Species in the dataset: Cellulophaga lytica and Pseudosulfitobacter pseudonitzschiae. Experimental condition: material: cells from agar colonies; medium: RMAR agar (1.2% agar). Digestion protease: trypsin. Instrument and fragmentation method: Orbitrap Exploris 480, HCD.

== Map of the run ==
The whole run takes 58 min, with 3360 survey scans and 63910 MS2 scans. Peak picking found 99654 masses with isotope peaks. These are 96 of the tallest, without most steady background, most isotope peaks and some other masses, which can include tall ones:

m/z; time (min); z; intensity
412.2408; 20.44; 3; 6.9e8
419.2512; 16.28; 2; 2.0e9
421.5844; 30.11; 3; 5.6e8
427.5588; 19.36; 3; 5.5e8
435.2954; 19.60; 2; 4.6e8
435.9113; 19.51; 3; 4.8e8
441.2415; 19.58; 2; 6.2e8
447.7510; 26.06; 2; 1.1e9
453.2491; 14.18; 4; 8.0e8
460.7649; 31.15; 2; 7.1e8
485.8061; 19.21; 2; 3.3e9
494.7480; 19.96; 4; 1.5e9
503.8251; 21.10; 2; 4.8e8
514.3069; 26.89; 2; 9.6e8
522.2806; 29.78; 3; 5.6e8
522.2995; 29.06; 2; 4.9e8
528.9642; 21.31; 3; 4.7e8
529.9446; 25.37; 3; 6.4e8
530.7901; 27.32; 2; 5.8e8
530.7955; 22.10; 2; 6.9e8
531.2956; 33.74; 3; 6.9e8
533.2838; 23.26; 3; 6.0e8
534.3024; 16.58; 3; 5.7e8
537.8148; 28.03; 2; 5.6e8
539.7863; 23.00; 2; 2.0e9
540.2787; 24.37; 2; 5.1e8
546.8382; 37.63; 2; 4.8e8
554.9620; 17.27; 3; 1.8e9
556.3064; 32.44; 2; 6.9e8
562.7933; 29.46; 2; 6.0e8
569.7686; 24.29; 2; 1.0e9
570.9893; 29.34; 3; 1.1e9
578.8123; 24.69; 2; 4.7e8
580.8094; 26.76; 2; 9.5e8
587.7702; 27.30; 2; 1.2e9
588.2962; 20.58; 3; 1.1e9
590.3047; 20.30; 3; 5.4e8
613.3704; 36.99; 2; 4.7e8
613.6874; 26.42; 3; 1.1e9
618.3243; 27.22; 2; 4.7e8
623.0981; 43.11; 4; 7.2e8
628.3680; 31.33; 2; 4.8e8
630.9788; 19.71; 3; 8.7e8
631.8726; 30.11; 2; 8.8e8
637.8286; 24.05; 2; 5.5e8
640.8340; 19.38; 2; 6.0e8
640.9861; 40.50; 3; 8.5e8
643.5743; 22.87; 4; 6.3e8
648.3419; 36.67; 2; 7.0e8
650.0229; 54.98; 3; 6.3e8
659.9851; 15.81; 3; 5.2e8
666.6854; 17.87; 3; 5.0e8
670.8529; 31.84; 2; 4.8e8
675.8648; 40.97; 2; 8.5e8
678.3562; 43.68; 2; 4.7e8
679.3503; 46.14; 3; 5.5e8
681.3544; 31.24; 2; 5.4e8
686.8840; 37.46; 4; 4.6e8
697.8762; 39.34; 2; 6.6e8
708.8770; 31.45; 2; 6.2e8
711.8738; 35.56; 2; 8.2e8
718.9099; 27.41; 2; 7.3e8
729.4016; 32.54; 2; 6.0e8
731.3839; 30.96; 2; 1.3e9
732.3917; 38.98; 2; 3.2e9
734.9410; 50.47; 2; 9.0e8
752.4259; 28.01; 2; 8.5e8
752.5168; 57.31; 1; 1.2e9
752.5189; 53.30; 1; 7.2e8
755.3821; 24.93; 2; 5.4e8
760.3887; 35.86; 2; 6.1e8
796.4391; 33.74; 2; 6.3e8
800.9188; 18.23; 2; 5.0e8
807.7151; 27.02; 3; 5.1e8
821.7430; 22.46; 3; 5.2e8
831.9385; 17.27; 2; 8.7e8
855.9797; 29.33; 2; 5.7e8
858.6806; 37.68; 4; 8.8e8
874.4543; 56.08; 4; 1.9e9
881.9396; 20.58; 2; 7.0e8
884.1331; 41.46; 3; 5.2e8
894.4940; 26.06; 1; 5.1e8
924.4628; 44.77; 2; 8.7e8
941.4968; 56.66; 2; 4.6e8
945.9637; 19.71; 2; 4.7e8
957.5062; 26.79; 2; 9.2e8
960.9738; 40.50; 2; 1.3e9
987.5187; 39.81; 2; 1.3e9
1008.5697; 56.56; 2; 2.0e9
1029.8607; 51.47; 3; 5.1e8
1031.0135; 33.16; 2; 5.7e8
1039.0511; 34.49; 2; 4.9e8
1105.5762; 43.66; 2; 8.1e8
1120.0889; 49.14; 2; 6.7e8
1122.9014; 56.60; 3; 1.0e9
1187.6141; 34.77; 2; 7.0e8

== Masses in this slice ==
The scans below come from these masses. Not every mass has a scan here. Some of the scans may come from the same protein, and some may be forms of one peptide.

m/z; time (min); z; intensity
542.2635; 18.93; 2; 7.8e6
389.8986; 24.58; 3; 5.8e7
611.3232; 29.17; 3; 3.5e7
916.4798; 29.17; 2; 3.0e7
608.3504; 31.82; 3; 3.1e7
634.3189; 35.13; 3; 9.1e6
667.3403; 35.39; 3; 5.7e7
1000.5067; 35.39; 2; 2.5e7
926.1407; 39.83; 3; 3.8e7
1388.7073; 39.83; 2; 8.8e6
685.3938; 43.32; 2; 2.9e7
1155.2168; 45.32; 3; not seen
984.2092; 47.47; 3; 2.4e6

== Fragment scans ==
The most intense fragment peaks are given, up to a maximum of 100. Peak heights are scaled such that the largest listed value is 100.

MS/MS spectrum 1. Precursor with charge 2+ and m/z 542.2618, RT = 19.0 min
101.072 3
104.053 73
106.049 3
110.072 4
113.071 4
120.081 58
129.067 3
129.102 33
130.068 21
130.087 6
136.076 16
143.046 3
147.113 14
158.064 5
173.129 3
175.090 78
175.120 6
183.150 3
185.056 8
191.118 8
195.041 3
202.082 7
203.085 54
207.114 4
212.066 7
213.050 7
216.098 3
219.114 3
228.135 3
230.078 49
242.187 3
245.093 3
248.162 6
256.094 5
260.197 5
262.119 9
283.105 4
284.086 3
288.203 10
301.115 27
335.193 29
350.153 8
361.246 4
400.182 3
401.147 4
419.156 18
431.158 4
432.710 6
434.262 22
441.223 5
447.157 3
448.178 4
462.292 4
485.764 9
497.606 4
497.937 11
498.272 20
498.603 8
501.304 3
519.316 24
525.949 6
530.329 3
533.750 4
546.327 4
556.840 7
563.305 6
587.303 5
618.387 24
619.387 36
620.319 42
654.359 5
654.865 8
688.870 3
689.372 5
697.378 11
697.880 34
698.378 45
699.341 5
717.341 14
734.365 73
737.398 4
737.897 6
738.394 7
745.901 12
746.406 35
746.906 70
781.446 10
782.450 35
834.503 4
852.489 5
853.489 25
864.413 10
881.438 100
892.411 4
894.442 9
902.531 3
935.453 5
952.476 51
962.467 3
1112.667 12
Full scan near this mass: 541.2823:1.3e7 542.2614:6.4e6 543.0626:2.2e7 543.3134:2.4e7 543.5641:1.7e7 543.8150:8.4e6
Labelled peaks: 147.113 y1; 248.162 y2; 335.193 y3; 434.262 y4; 563.305 y5; 734.365 y7; 881.438 y8; 441.223 y8(2+); 952.476 y9; 203.085 b2; 350.153 b3; 129.102 y1-18; 130.087 y1-17; 717.341 y7-17; 864.413 y8-17; 432.710 y8-17(2+); 935.453 y9-17; 175.090 a2; 533.750 prec-17(2+); 191.118 internal AF-28; 219.114 internal AF; 262.119 internal FN; 400.182 internal NGEV; 104.053 M immonium; 120.081 F immonium
Peptide candidates: {"MAFNGEVSTK": 0.99}
Source protein: Putative outer membrane protein (Celly_1932, F0RD54)
Apparently also in the isolation window: DNAYVGTTLK (2+), giving 230.078 b2; 260.197 y2; 301.115 b3; 361.246 y3; 462.292 y4; 519.316 y5; 618.387 y6; 781.446 y7; 852.489 y8

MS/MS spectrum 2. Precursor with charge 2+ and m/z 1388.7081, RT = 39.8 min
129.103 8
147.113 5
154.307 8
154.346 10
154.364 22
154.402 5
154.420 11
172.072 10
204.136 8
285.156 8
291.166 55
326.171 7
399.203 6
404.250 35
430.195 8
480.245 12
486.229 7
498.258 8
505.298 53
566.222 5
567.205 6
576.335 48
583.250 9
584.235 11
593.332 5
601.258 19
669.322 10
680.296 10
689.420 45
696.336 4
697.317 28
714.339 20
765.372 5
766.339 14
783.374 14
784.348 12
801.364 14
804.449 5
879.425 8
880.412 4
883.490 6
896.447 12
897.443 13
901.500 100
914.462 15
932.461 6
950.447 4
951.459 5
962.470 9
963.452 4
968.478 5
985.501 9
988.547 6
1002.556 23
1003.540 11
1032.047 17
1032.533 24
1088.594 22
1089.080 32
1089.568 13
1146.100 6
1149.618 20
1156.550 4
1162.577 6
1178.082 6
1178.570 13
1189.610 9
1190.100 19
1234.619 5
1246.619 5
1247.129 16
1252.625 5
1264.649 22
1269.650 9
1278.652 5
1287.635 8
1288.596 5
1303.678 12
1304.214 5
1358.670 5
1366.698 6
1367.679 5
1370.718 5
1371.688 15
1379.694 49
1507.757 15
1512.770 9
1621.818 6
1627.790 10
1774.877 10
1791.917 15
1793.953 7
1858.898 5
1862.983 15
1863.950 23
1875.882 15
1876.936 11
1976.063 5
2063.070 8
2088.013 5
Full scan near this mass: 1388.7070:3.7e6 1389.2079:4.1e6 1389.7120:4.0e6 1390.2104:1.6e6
Labelled peaks: 147.113 y1; 204.136 y2; 291.166 y3; 404.250 y4; 505.298 y5; 576.335 y6; 689.420 y7; 804.449 y8; 901.500 y9; 1002.556 y10; 1149.618 y11; 1264.649 y12; 1379.694 y13; 1507.757 y14; 1791.917 y17; 896.447 y17(2+); 1862.983 y18; 1976.063 y19; 2063.070 y20; 1032.047 y20(2+); 1088.594 y21(2+); 1146.100 y22(2+); 1189.610 y23(2+); 1246.619 y24(2+); 172.072 b2; 285.156 b3; 399.203 b4; 486.229 b5; 601.258 b6; 714.339 b7; 801.364 b8; 914.462 b9; 985.501 b10; 1156.550 b12; 1269.650 b13; 1512.770 b15; 1627.790 b16; 1774.877 b17; 1875.882 b18; 2088.013 b20; 129.103 y1-18; 883.490 y9-18; 583.250 b6-18; 584.235 b6-17; 696.336 b7-18; 697.317 b7-17; 783.374 b8-18; 784.348 b8-17; 897.443 b9-17; 968.478 b10-17; 1252.625 b13-17; 879.425 b17-17(2+); 1858.898 b18-17; 1178.082 b23-18(2+); 1178.570 b23-17(2+); 1234.619 b24-18(2+); 1278.652 b25-17(2+); 326.171 internal PDL; 430.195 internal LNSD; 498.258 internal PDLAT
Peptide candidates: {"GNLNSDISIAGNLKDDFTPDLATISGK": 0.99}
Source protein: Putative outer membrane protein (Celly_1932, F0RD54)

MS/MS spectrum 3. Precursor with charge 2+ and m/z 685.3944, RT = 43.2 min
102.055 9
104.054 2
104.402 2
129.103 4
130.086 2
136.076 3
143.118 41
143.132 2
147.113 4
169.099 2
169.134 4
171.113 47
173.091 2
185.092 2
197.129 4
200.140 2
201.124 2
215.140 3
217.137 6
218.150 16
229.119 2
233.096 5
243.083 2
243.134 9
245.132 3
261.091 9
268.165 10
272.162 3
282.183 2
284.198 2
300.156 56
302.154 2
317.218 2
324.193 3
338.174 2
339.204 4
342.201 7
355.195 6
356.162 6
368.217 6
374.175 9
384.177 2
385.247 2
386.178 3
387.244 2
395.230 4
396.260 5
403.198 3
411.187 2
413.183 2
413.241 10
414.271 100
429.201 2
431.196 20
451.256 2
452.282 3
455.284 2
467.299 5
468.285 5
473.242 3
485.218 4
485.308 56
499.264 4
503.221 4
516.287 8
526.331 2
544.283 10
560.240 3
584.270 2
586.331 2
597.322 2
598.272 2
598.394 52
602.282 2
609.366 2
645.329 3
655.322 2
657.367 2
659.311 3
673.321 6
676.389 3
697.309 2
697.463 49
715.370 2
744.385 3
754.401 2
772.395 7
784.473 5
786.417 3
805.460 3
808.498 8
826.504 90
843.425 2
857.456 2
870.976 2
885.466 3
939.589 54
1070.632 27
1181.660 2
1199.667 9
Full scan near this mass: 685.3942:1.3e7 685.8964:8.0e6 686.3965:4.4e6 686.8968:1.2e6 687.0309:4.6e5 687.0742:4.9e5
Labelled peaks: 147.113 y1; 218.150 y2; 317.218 y3; 414.271 y4; 485.308 y5; 598.394 y6; 697.463 y7; 826.504 y8; 939.589 y9; 1070.632 y10; 1199.667 y11; 171.113 b2; 300.156 b3; 431.196 b4; 544.283 b5; 673.321 b6; 772.395 b7; 885.466 b8; 129.103 y1-18; 130.086 y1-17; 200.140 y2-18; 201.124 y2-17; 396.260 y4-18; 468.285 y5-17; 808.498 y8-18; 1181.660 y11-18; 413.183 b4-18; 655.322 b6-18; 143.118 a2; 272.162 a3; 403.198 a4; 516.287 a5; 645.329 a6; 676.389 prec-18(2+); 169.099 internal AP; 169.134 internal PV-28; 197.129 internal PV; 215.140 internal LE-28; 217.137 internal ML-28; 229.119 internal EV; 233.096 internal EM-28; 243.134 internal LE; 245.132 internal ML; 261.091 internal EM; 268.165 internal APV; 282.183 internal LAP; 284.198 internal VLA; 324.193 internal LEV-18; 339.204 internal APVA; 342.201 internal LEV; 356.162 internal LEM-18; 374.175 internal LEM; 413.241 internal EVLA; 455.284 internal LEVL; 473.242 internal MLEV; 503.221 internal EMLE; 102.055 E immonium; 104.054 M immonium
Peptide candidates: {"GLEMLEVLAPVAK": 0.99}
Source protein: Putative outer membrane protein (Celly_1932, F0RD54)

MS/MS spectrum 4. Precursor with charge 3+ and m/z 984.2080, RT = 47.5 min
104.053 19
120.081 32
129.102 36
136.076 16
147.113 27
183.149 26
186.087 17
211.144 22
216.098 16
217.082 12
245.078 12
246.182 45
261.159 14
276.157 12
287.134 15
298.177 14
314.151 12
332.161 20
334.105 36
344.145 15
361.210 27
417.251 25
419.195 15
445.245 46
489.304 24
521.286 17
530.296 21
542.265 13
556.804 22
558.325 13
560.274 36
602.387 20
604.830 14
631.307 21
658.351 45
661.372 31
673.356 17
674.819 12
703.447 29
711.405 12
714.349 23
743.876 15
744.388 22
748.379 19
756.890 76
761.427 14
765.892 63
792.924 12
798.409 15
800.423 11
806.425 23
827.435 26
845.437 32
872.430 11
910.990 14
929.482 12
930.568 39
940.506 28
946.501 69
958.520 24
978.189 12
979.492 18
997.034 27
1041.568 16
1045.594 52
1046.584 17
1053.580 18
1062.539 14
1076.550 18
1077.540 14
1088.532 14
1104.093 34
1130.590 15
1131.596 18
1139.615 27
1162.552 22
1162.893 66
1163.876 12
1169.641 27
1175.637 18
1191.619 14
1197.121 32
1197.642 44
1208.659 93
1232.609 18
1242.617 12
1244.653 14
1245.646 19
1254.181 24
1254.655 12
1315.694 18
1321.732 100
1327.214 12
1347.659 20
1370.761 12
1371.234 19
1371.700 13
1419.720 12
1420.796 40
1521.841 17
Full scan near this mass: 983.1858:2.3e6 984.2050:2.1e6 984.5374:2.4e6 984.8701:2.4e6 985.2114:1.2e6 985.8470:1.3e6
Labelled peaks: 147.113 y1; 246.182 y2; 361.210 y3; 489.304 y4; 602.387 y5; 703.447 y6; 930.568 y8; 1045.594 y9; 1208.659 y10; 604.830 y10(2+); 1321.732 y11; 661.372 y11(2+); 1420.796 y12; 1521.841 y13; 761.427 y13(2+); 910.990 y16(2+); 946.501 y17(2+); 997.034 y18(2+); 1053.580 y19(2+); 1104.093 y20(2+); 1139.615 y21(2+); 1197.121 y22(2+); 1327.214 y24(2+); 211.144 b2; 298.177 b3; 445.245 b4; 558.325 b5; 673.356 b6; 744.388 b7; 845.437 b8; 958.520 b9; 1130.590 b11; 1244.653 b12; 1315.694 b13; 129.102 y1-18; 1191.619 y10-17; 827.435 b8-18; 940.506 b9-18; 1041.568 b10-18; 183.149 a2; 417.251 a4; 978.189 prec-18(3+); 186.087 internal AN; 216.098 internal NT; 261.159 internal FL; 287.134 internal TAN; 314.151 internal PSF-18; 332.161 internal PSF; 560.274 internal PSFLD; 631.307 internal PSFLDA; 120.081 F immonium; 136.076 Y immonium; 1131.596 b11 isotope; 1245.646 b12 isotope
Peptide candidates: {"IPSFLDATITANANTVLYDNLTLKDVK": 0.80, "PISFLDATITANANTVLYDNLTLKDVK": 0.10}
These differ by one swap of neighbours.
Source protein: Putative outer membrane protein (Celly_1932, F0RD54), if the peptide is right

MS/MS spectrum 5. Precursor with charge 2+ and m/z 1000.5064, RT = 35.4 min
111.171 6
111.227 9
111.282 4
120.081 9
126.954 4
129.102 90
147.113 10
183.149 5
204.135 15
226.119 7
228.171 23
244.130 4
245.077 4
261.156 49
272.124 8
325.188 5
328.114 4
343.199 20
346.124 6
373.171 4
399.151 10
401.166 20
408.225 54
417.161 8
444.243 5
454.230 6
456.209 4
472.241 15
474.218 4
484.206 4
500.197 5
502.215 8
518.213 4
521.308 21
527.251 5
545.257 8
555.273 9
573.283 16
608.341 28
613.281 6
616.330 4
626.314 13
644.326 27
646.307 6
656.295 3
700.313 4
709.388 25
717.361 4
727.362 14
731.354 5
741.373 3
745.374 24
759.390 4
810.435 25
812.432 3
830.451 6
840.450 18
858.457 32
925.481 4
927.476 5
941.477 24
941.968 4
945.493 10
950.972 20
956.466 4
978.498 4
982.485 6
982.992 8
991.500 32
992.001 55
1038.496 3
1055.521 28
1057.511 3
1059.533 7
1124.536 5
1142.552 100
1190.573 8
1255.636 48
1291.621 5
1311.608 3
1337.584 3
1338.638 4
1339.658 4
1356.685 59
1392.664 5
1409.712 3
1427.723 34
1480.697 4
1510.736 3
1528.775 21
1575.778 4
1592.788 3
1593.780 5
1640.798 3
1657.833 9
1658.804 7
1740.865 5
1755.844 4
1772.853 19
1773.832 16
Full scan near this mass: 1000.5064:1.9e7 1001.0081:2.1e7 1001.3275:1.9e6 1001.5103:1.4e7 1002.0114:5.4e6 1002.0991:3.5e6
Labelled peaks: 147.113 y1; 204.135 y2; 261.156 y3; 408.225 y4; 521.308 y5; 608.341 y6; 709.388 y7; 810.435 y8; 941.477 y9; 1055.521 y10; 1142.552 y11; 1255.636 y12; 1356.685 y13; 1427.723 y14; 1528.775 y15; 1772.853 y17; 950.972 y18(2+); 228.171 b2; 343.199 b3; 472.241 b4; 573.283 b5; 644.326 b6; 745.374 b7; 858.457 b8; 945.493 b9; 1059.533 b10; 1190.573 b11; 1291.621 b12; 1392.664 b13; 1592.788 b15; 129.102 y1-18; 244.130 y3-17; 1038.496 y10-17; 1124.536 y11-18; 1339.658 y13-17; 1409.712 y14-18; 1640.798 y16-17; 941.968 y18-18(2+); 325.188 b3-18; 454.230 b4-18; 555.273 b5-18; 626.314 b6-18; 727.362 b7-18; 840.450 b8-18; 927.476 b9-18; 731.354 b14-18(2+); 444.243 a4; 616.330 a6; 991.500 prec-18(2+); 992.001 prec-17(2+); 245.077 internal DE; 328.114 internal DET-18; 346.124 internal DET; 373.171 internal KDE; 417.161 internal DETA; 474.218 internal KDET; 120.081 F immonium; 1593.780 b15 isotope
Peptide candidates: {"VKDETATLSNMTTSLFGGK": 0.99}
Source protein: Putative outer membrane protein (Celly_1932, F0RD54)

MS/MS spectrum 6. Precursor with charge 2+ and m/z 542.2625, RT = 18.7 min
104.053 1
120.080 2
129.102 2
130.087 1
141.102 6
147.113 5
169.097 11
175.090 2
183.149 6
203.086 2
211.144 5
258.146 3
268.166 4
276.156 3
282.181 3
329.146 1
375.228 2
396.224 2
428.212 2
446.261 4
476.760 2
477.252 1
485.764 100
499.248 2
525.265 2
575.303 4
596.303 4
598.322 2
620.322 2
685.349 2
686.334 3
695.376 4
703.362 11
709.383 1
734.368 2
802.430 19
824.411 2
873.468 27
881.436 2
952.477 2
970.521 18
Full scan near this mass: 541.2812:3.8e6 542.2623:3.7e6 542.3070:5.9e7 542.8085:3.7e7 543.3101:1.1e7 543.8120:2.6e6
The same precursor as scan 1 and at about the same time. Shared peaks include that scan's b2, y1, y7, y8 and y9.
Labelled peaks: 147.113 y1; 620.322 y6; 734.368 y7; 881.436 y8; 952.477 y9; 203.086 b2; 129.102 y1-18; 130.087 y1-17; 175.090 a2; 104.053 M immonium; 120.080 F immonium
Peptide candidates: {"MAFNGEVSTK": 0.90}
Source protein: Putative outer membrane protein (Celly_1932, F0RD54)
Apparently also in the isolation window: IPAVQEAVEK (2+), giving 211.144 b2; 276.156 y2; 282.181 b3; 446.261 y4; 575.303 y5; 703.362 y6; 802.430 y7; 873.468 y8; 970.521 y9

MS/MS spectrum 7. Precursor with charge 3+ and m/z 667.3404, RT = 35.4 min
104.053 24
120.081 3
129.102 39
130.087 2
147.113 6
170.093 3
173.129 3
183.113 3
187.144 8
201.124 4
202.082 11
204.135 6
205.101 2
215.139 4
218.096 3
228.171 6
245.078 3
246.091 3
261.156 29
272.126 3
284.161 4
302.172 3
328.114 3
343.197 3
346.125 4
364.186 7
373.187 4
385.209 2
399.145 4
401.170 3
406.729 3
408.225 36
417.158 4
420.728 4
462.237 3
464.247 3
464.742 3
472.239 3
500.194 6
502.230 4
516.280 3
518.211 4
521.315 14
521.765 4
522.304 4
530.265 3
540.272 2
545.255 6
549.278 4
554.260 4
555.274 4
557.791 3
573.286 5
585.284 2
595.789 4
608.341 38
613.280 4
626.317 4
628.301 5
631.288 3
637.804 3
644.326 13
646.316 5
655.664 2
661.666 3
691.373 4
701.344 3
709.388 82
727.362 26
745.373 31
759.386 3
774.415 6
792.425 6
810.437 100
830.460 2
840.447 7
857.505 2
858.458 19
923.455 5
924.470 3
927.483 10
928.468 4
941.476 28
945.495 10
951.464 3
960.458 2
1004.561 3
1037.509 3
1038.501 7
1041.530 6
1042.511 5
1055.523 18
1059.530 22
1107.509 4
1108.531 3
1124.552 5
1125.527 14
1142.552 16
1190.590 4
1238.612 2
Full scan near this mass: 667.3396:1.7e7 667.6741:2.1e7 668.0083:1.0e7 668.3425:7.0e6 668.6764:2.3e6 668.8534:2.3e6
Same neutral mass as scan 5, at another charge and at about the same time. Recurring here: that scan's y3, y4, y6, y7, y8, y9, y10 and y11.
Labelled peaks: 147.113 y1; 204.135 y2; 261.156 y3; 408.225 y4; 608.341 y6; 709.388 y7; 810.437 y8; 941.476 y9; 1055.523 y10; 1142.552 y11; 228.171 b2; 343.197 b3; 472.239 b4; 573.286 b5; 644.326 b6; 745.373 b7; 373.187 b7(2+); 858.458 b8; 945.495 b9; 1059.530 b10; 530.265 b10(2+); 595.789 b11(2+); 646.316 b12(2+); 129.102 y1-18; 130.087 y1-17; 691.373 y7-18; 792.425 y8-18; 462.237 y9-18(2+); 1037.509 y10-18; 1038.501 y10-17; 1124.552 y11-18; 1125.527 y11-17; 1238.612 y12-17; 555.274 b5-18; 626.317 b6-18; 727.362 b7-18; 364.186 b7-18(2+); 840.447 b8-18; 420.728 b8-18(2+); 927.483 b9-18; 928.468 b9-17; 464.247 b9-18(2+); 1041.530 b10-18; 1042.511 b10-17; 637.804 b12-17(2+); 830.460 a8; 661.666 prec-17(3+); 173.129 internal LS-28; 183.113 internal LS-18; 187.144 internal TL-28; 201.124 internal LS; 202.082 internal SN; 215.139 internal TL; 218.096 internal NM-28; 245.078 internal DE; 246.091 internal NM; 284.161 internal TLS-18; 302.172 internal TLS; 328.114 internal DET-18; 346.125 internal DET; 104.053 M immonium; 120.081 F immonium
Peptide candidates: {"VKDETATLSNMTTSLFGGK": 0.98}
Source protein: Putative outer membrane protein (Celly_1932, F0RD54)

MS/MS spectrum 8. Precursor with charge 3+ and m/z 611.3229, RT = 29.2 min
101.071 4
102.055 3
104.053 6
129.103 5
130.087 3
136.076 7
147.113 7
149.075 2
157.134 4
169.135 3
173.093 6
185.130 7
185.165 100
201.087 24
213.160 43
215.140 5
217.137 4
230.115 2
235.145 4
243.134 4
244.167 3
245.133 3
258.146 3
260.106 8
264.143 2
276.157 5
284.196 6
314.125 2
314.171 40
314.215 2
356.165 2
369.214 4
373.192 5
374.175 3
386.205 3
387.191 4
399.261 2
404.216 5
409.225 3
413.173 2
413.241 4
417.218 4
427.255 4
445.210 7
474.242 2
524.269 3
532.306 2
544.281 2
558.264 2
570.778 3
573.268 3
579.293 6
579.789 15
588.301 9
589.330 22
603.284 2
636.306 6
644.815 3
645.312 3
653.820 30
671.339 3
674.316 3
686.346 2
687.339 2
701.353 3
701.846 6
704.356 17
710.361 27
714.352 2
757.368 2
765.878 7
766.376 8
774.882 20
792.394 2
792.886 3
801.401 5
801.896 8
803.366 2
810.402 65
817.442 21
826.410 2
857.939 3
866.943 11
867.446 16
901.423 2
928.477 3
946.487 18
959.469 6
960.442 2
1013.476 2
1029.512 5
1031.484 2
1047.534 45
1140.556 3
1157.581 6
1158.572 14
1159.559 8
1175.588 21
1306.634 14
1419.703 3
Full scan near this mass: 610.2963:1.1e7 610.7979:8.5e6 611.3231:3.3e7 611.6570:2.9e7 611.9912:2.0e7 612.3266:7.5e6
Labelled peaks: 147.113 y1; 276.157 y2; 404.216 y3; 532.306 y4; 589.330 y5; 704.356 y6; 817.442 y7; 409.225 y7(2+); 946.487 y8; 1047.534 y9; 524.269 y9(2+); 1175.588 y10; 588.301 y10(2+); 1306.634 y11; 653.820 y11(2+); 1419.703 y12; 710.361 y12(2+); 774.882 y13(2+); 810.402 y14(2+); 866.943 y15(2+); 213.160 b2; 284.196 b3; 413.241 b4; 129.103 y1-18; 130.087 y1-17; 258.146 y2-18; 386.205 y3-18; 387.191 y3-17; 686.346 y6-18; 928.477 y8-18; 1029.512 y9-18; 1157.581 y10-18; 1158.572 y10-17; 579.293 y10-18(2+); 579.789 y10-17(2+); 644.815 y11-18(2+); 645.312 y11-17(2+); 701.353 y12-18(2+); 701.846 y12-17(2+); 765.878 y13-18(2+); 766.376 y13-17(2+); 801.401 y14-18(2+); 801.896 y14-17(2+); 857.939 y15-18(2+); 185.165 a2; 157.134 internal LA-28; 173.093 internal AE-28; 185.130 internal LA; 201.087 internal AE; 215.140 internal EL-28; 217.137 internal LM-28; 230.115 internal QT; 243.134 internal EL; 245.133 internal LM; 260.106 internal MQ; 314.171 internal LAE; 356.165 internal ELM-18; 373.192 internal LMQ; 374.175 internal ELM; 427.255 internal LAEL; 445.210 internal AELM; 474.242 internal LMQT; 101.071 Q immonium; 102.055 E immonium; 104.053 M immonium; 867.446 y15(2+) isotope
Peptide candidates: {"VLAELMQTELDGKQEK": 0.99}
Source protein: Putative outer membrane protein (Celly_1932, F0RD54)

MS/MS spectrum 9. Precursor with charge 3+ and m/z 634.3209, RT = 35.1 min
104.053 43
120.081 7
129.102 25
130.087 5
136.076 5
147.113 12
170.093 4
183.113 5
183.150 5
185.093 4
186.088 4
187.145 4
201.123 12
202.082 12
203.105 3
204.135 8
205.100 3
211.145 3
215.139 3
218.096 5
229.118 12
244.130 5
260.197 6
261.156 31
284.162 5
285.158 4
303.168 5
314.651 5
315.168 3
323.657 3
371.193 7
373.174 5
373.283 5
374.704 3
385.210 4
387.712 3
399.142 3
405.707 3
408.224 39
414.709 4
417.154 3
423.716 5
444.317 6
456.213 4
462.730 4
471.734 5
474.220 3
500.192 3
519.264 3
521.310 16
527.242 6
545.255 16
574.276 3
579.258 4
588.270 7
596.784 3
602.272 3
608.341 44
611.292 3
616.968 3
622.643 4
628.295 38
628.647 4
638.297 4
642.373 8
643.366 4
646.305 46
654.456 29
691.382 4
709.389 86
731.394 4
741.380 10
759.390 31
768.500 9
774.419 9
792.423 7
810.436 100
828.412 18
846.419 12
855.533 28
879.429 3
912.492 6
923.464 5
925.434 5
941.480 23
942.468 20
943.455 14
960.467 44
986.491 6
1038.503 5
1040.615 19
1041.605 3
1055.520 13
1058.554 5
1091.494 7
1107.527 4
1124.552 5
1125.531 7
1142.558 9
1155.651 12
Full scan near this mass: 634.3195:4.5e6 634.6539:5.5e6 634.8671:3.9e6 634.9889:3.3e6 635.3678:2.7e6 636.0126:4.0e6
Relative to scan 5, this peptide measures about 99.06 Da lighter. The peaks in common include that scan's y4, y5, y6, y7, y8, y9, y10 and y11. Shifted by that mass: that scan's b4 to 373.174 (b3 here), b5 to 474.220 (b4 here), b6 to 545.255 (b5 here), b7 to 646.305 (b6 here), b8 to 759.390 (b7 here).
Labelled peaks: 147.113 y1; 204.135 y2; 261.156 y3; 408.224 y4; 521.310 y5; 608.341 y6; 709.389 y7; 810.436 y8; 941.480 y9; 1055.520 y10; 1142.558 y11; 244.130 b2; 373.174 b3; 474.220 b4; 545.255 b5; 646.305 b6; 323.657 b6(2+); 759.390 b7; 846.419 b8; 423.716 b8(2+); 960.467 b9; 1091.494 b10; 596.784 b11(2+); 129.102 y1-18; 130.087 y1-17; 691.382 y7-18; 792.423 y8-18; 923.464 y9-18; 462.730 y9-17(2+); 1038.503 y10-17; 519.264 y10-18(2+); 1124.552 y11-18; 1125.531 y11-17; 456.213 b4-18; 527.242 b5-18; 628.295 b6-18; 314.651 b6-18(2+); 741.380 b7-18; 371.193 b7-18(2+); 828.412 b8-18; 414.709 b8-18(2+); 471.734 b9-18(2+); 588.270 b11-17(2+); 638.297 b12-18(2+); 731.394 a7; 628.647 prec-17(3+); 183.113 internal LS-18; 185.093 internal TT-18; 187.145 internal TL-28; 201.123 internal LS; 202.082 internal SN; 203.105 internal TT; 215.139 internal TL; 315.168 internal LSN; 104.053 M immonium; 120.081 F immonium
Peptide candidates: {"KDETATLSNMTTSLFGGK": 0.90}
Source protein: Putative outer membrane protein (Celly_1932, F0RD54)

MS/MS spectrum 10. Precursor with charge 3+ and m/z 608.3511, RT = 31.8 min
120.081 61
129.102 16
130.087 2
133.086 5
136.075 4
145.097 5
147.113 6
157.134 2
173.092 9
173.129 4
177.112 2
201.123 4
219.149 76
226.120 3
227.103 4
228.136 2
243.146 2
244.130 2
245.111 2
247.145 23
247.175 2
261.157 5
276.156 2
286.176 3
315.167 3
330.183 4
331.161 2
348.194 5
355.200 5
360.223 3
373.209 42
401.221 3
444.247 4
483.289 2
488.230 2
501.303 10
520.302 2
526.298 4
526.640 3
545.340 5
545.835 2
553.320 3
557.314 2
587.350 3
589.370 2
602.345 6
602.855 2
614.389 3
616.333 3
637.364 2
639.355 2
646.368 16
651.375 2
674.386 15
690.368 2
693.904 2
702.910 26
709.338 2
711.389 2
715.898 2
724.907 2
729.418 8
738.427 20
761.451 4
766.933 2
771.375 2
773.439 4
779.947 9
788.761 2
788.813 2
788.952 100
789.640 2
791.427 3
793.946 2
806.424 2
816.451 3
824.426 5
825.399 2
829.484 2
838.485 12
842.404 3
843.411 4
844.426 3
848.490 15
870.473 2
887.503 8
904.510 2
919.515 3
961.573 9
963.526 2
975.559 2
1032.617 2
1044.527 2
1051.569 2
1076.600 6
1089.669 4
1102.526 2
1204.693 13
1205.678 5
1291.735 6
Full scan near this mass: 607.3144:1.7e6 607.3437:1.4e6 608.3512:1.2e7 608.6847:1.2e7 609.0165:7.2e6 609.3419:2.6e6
Labelled peaks: 147.113 y1; 276.156 y2; 373.209 y3; 501.303 y4; 614.389 y5; 761.451 y6; 848.490 y7; 961.573 y8; 1089.669 y9; 545.340 y9(2+); 1204.693 y10; 602.855 y10(2+); 1291.735 y11; 646.368 y11(2+); 702.910 y12(2+); 738.427 y13(2+); 788.952 y14(2+); 838.485 y15(2+); 247.145 b2; 348.194 b3; 975.559 b9; 129.102 y1-18; 130.087 y1-17; 355.200 y3-18; 483.289 y4-18; 637.364 y11-18(2+); 693.904 y12-18(2+); 729.418 y13-18(2+); 779.947 y14-18(2+); 829.484 y15-18(2+); 330.183 b3-18; 401.221 b4-18; 219.149 a2; 602.345 prec-18(3+); 145.097 internal TA-28; 173.092 internal TA; 173.129 internal VT-28; 201.123 internal VT; 227.103 internal PE; 244.130 internal DK; 286.176 internal TAL; 331.161 internal SDK; 444.247 internal LSDK; 120.081 F immonium
Peptide candidates: {"FVTALSDKLSFLKPEK": 0.99}
Source protein: Putative outer membrane protein (Celly_1932, F0RD54)

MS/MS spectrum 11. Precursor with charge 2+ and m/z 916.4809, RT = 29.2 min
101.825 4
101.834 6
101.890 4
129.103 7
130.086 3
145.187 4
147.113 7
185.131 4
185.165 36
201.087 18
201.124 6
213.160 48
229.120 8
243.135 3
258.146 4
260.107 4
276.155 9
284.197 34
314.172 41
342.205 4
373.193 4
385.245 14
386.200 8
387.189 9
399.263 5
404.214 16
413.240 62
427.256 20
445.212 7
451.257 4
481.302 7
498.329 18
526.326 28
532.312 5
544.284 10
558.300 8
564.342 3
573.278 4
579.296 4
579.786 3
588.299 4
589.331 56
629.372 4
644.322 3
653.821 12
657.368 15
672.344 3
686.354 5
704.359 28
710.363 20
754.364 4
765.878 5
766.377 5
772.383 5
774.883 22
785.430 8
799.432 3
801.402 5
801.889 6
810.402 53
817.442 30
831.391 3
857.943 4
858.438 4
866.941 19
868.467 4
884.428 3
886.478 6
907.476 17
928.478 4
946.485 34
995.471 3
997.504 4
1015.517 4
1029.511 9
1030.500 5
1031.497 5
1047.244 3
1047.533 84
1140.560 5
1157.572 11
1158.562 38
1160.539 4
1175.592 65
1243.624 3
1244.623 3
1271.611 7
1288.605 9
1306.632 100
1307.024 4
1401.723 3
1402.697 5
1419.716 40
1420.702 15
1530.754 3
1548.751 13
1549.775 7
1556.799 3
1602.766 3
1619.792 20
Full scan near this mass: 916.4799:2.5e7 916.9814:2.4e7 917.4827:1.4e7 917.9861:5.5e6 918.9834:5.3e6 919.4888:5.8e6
Same neutral mass as scan 8, in a different charge state and at about the same time. The peaks in common include that scan's y10(2+), y11, y11(2+), y12, y12(2+), y13(2+), y14(2+) and y15(2+).
Labelled peaks: 147.113 y1; 276.155 y2; 404.214 y3; 532.312 y4; 589.331 y5; 704.359 y6; 817.442 y7; 946.485 y8; 1047.533 y9; 1175.592 y10; 588.299 y10(2+); 1306.632 y11; 653.821 y11(2+); 1419.716 y12; 710.363 y12(2+); 1548.751 y13; 774.883 y13(2+); 1619.792 y14; 810.402 y14(2+); 866.941 y15(2+); 213.160 b2; 284.197 b3; 413.240 b4; 526.326 b5; 657.368 b6; 785.430 b7; 886.478 b8; 1015.517 b9; 1243.624 b11; 1556.799 b14; 129.103 y1-18; 130.086 y1-17; 258.146 y2-18; 386.200 y3-18; 387.189 y3-17; 686.354 y6-18; 799.432 y7-18; 928.478 y8-18; 1030.500 y9-17; 1157.572 y10-18; 1158.562 y10-17; 579.296 y10-18(2+); 579.786 y10-17(2+); 1402.697 y12-17; 1530.754 y13-18; 765.878 y13-18(2+); 766.377 y13-17(2+); 1602.766 y14-17; 801.402 y14-18(2+); 801.889 y14-17(2+); 857.943 y15-18(2+); 858.438 y15-17(2+); 868.467 b8-18; 997.504 b9-18; 185.165 a2; 385.245 a4; 498.329 a5; 629.372 a6; 907.476 prec-18(2+); 201.087 internal AE; 201.124 internal LD-28; 229.120 internal LD; 243.135 internal EL; 260.107 internal MQ; 314.172 internal LAE; 373.193 internal LMQ; 427.256 internal LAEL; 445.212 internal AELM; 1031.497 y9-17 isotope; 1244.623 b11 isotope
Peptide candidates: {"VLAELMQTELDGKQEK": 0.99}
Source protein: Putative outer membrane protein (Celly_1932, F0RD54)

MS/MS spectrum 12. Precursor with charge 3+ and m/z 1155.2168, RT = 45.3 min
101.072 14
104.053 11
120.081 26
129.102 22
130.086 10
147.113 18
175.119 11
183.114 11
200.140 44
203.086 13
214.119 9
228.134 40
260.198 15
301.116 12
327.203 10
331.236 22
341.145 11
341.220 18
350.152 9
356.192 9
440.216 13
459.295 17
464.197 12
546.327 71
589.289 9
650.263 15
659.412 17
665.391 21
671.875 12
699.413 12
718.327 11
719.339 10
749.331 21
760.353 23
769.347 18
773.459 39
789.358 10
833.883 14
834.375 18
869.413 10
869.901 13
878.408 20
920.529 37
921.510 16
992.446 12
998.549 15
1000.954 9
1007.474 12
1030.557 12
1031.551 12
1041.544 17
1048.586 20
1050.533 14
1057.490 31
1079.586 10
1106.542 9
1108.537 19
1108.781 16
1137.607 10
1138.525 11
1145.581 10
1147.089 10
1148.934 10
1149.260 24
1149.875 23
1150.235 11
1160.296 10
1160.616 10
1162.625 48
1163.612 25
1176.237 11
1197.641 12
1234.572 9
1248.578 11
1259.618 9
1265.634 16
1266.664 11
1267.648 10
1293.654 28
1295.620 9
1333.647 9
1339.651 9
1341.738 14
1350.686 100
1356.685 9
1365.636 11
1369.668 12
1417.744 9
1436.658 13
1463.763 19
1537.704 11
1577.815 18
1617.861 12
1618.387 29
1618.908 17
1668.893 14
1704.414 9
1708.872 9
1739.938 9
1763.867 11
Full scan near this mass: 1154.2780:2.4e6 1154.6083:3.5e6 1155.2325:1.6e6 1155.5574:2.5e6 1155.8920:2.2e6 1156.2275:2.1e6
Compared with scan 1, the neutral mass is about 2380.12 Da heavier. The peaks in common include that scan's b2, b3 and y1.
Labelled peaks: 147.113 y1; 260.198 y2; 331.236 y3; 459.295 y4; 546.327 y5; 659.412 y6; 773.459 y7; 920.529 y8; 1048.586 y9; 1162.625 y10; 1293.654 y11; 1350.686 y12; 1463.763 y13; 1577.815 y14; 1708.872 y15; 203.086 b2; 350.152 b3; 464.197 b4; 650.263 b6; 749.331 b7; 1436.658 b14; 1537.704 b15; 769.347 b15(2+); 878.408 b17(2+); 1000.954 b19(2+); 1057.490 b20(2+); 129.102 y1-18; 130.086 y1-17; 1031.551 y9-17; 1333.647 y12-17; 760.353 b15-18(2+); 833.883 b16-18(2+); 834.375 b16-17(2+); 869.413 b17-18(2+); 869.901 b17-17(2+); 992.446 b19-17(2+); 200.140 internal NL-28; 228.134 internal NL; 301.116 internal NGE; 101.072 Q immonium; 104.053 M immonium; 120.081 F immonium
Peptide candidates: {"MAFNGEVSTKNDAATFAMNLGMNQFNISQALK": 0.90}
Source protein: Putative outer membrane protein (Celly_1932, F0RD54)

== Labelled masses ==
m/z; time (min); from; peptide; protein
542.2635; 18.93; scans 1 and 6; MAFNGEVSTK; Putative outer membrane protein (F0RD54)
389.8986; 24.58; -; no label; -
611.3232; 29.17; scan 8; VLAELMQTELDGKQEK; Putative outer membrane protein (F0RD54)
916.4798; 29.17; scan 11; VLAELMQTELDGKQEK; Putative outer membrane protein (F0RD54)
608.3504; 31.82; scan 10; FVTALSDKLSFLKPEK; Putative outer membrane protein (F0RD54)
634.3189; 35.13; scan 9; KDETATLSNMTTSLFGGK; Putative outer membrane protein (F0RD54)
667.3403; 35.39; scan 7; VKDETATLSNMTTSLFGGK; Putative outer membrane protein (F0RD54)
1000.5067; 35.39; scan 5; VKDETATLSNMTTSLFGGK; Putative outer membrane protein (F0RD54)
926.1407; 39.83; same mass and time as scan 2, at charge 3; GNLNSDISIAGNLKDDFTPDLATISGK; Putative outer membrane protein (F0RD54)
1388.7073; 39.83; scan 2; GNLNSDISIAGNLKDDFTPDLATISGK; Putative outer membrane protein (F0RD54)
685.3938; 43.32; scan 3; GLEMLEVLAPVAK; Putative outer membrane protein (F0RD54)
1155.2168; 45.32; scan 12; MAFNGEVSTKNDAATFAMNLGMNQFNISQALK; Putative outer membrane protein (F0RD54)
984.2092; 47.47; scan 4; IPSFLDATITANANTVLYDNLTLKDVK (uncertain); Putative outer membrane protein (F0RD54), if the peptide is right

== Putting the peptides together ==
- Scans 1, 2, 3, 5, 6, 7, 8, 9, 10, 11 and 12: 8 peptides of Putative outer membrane protein (Celly_1932, F0RD54). These scans cover residues 581-644 and 648-706 of its 912 residues. Scan 4 may belong here too.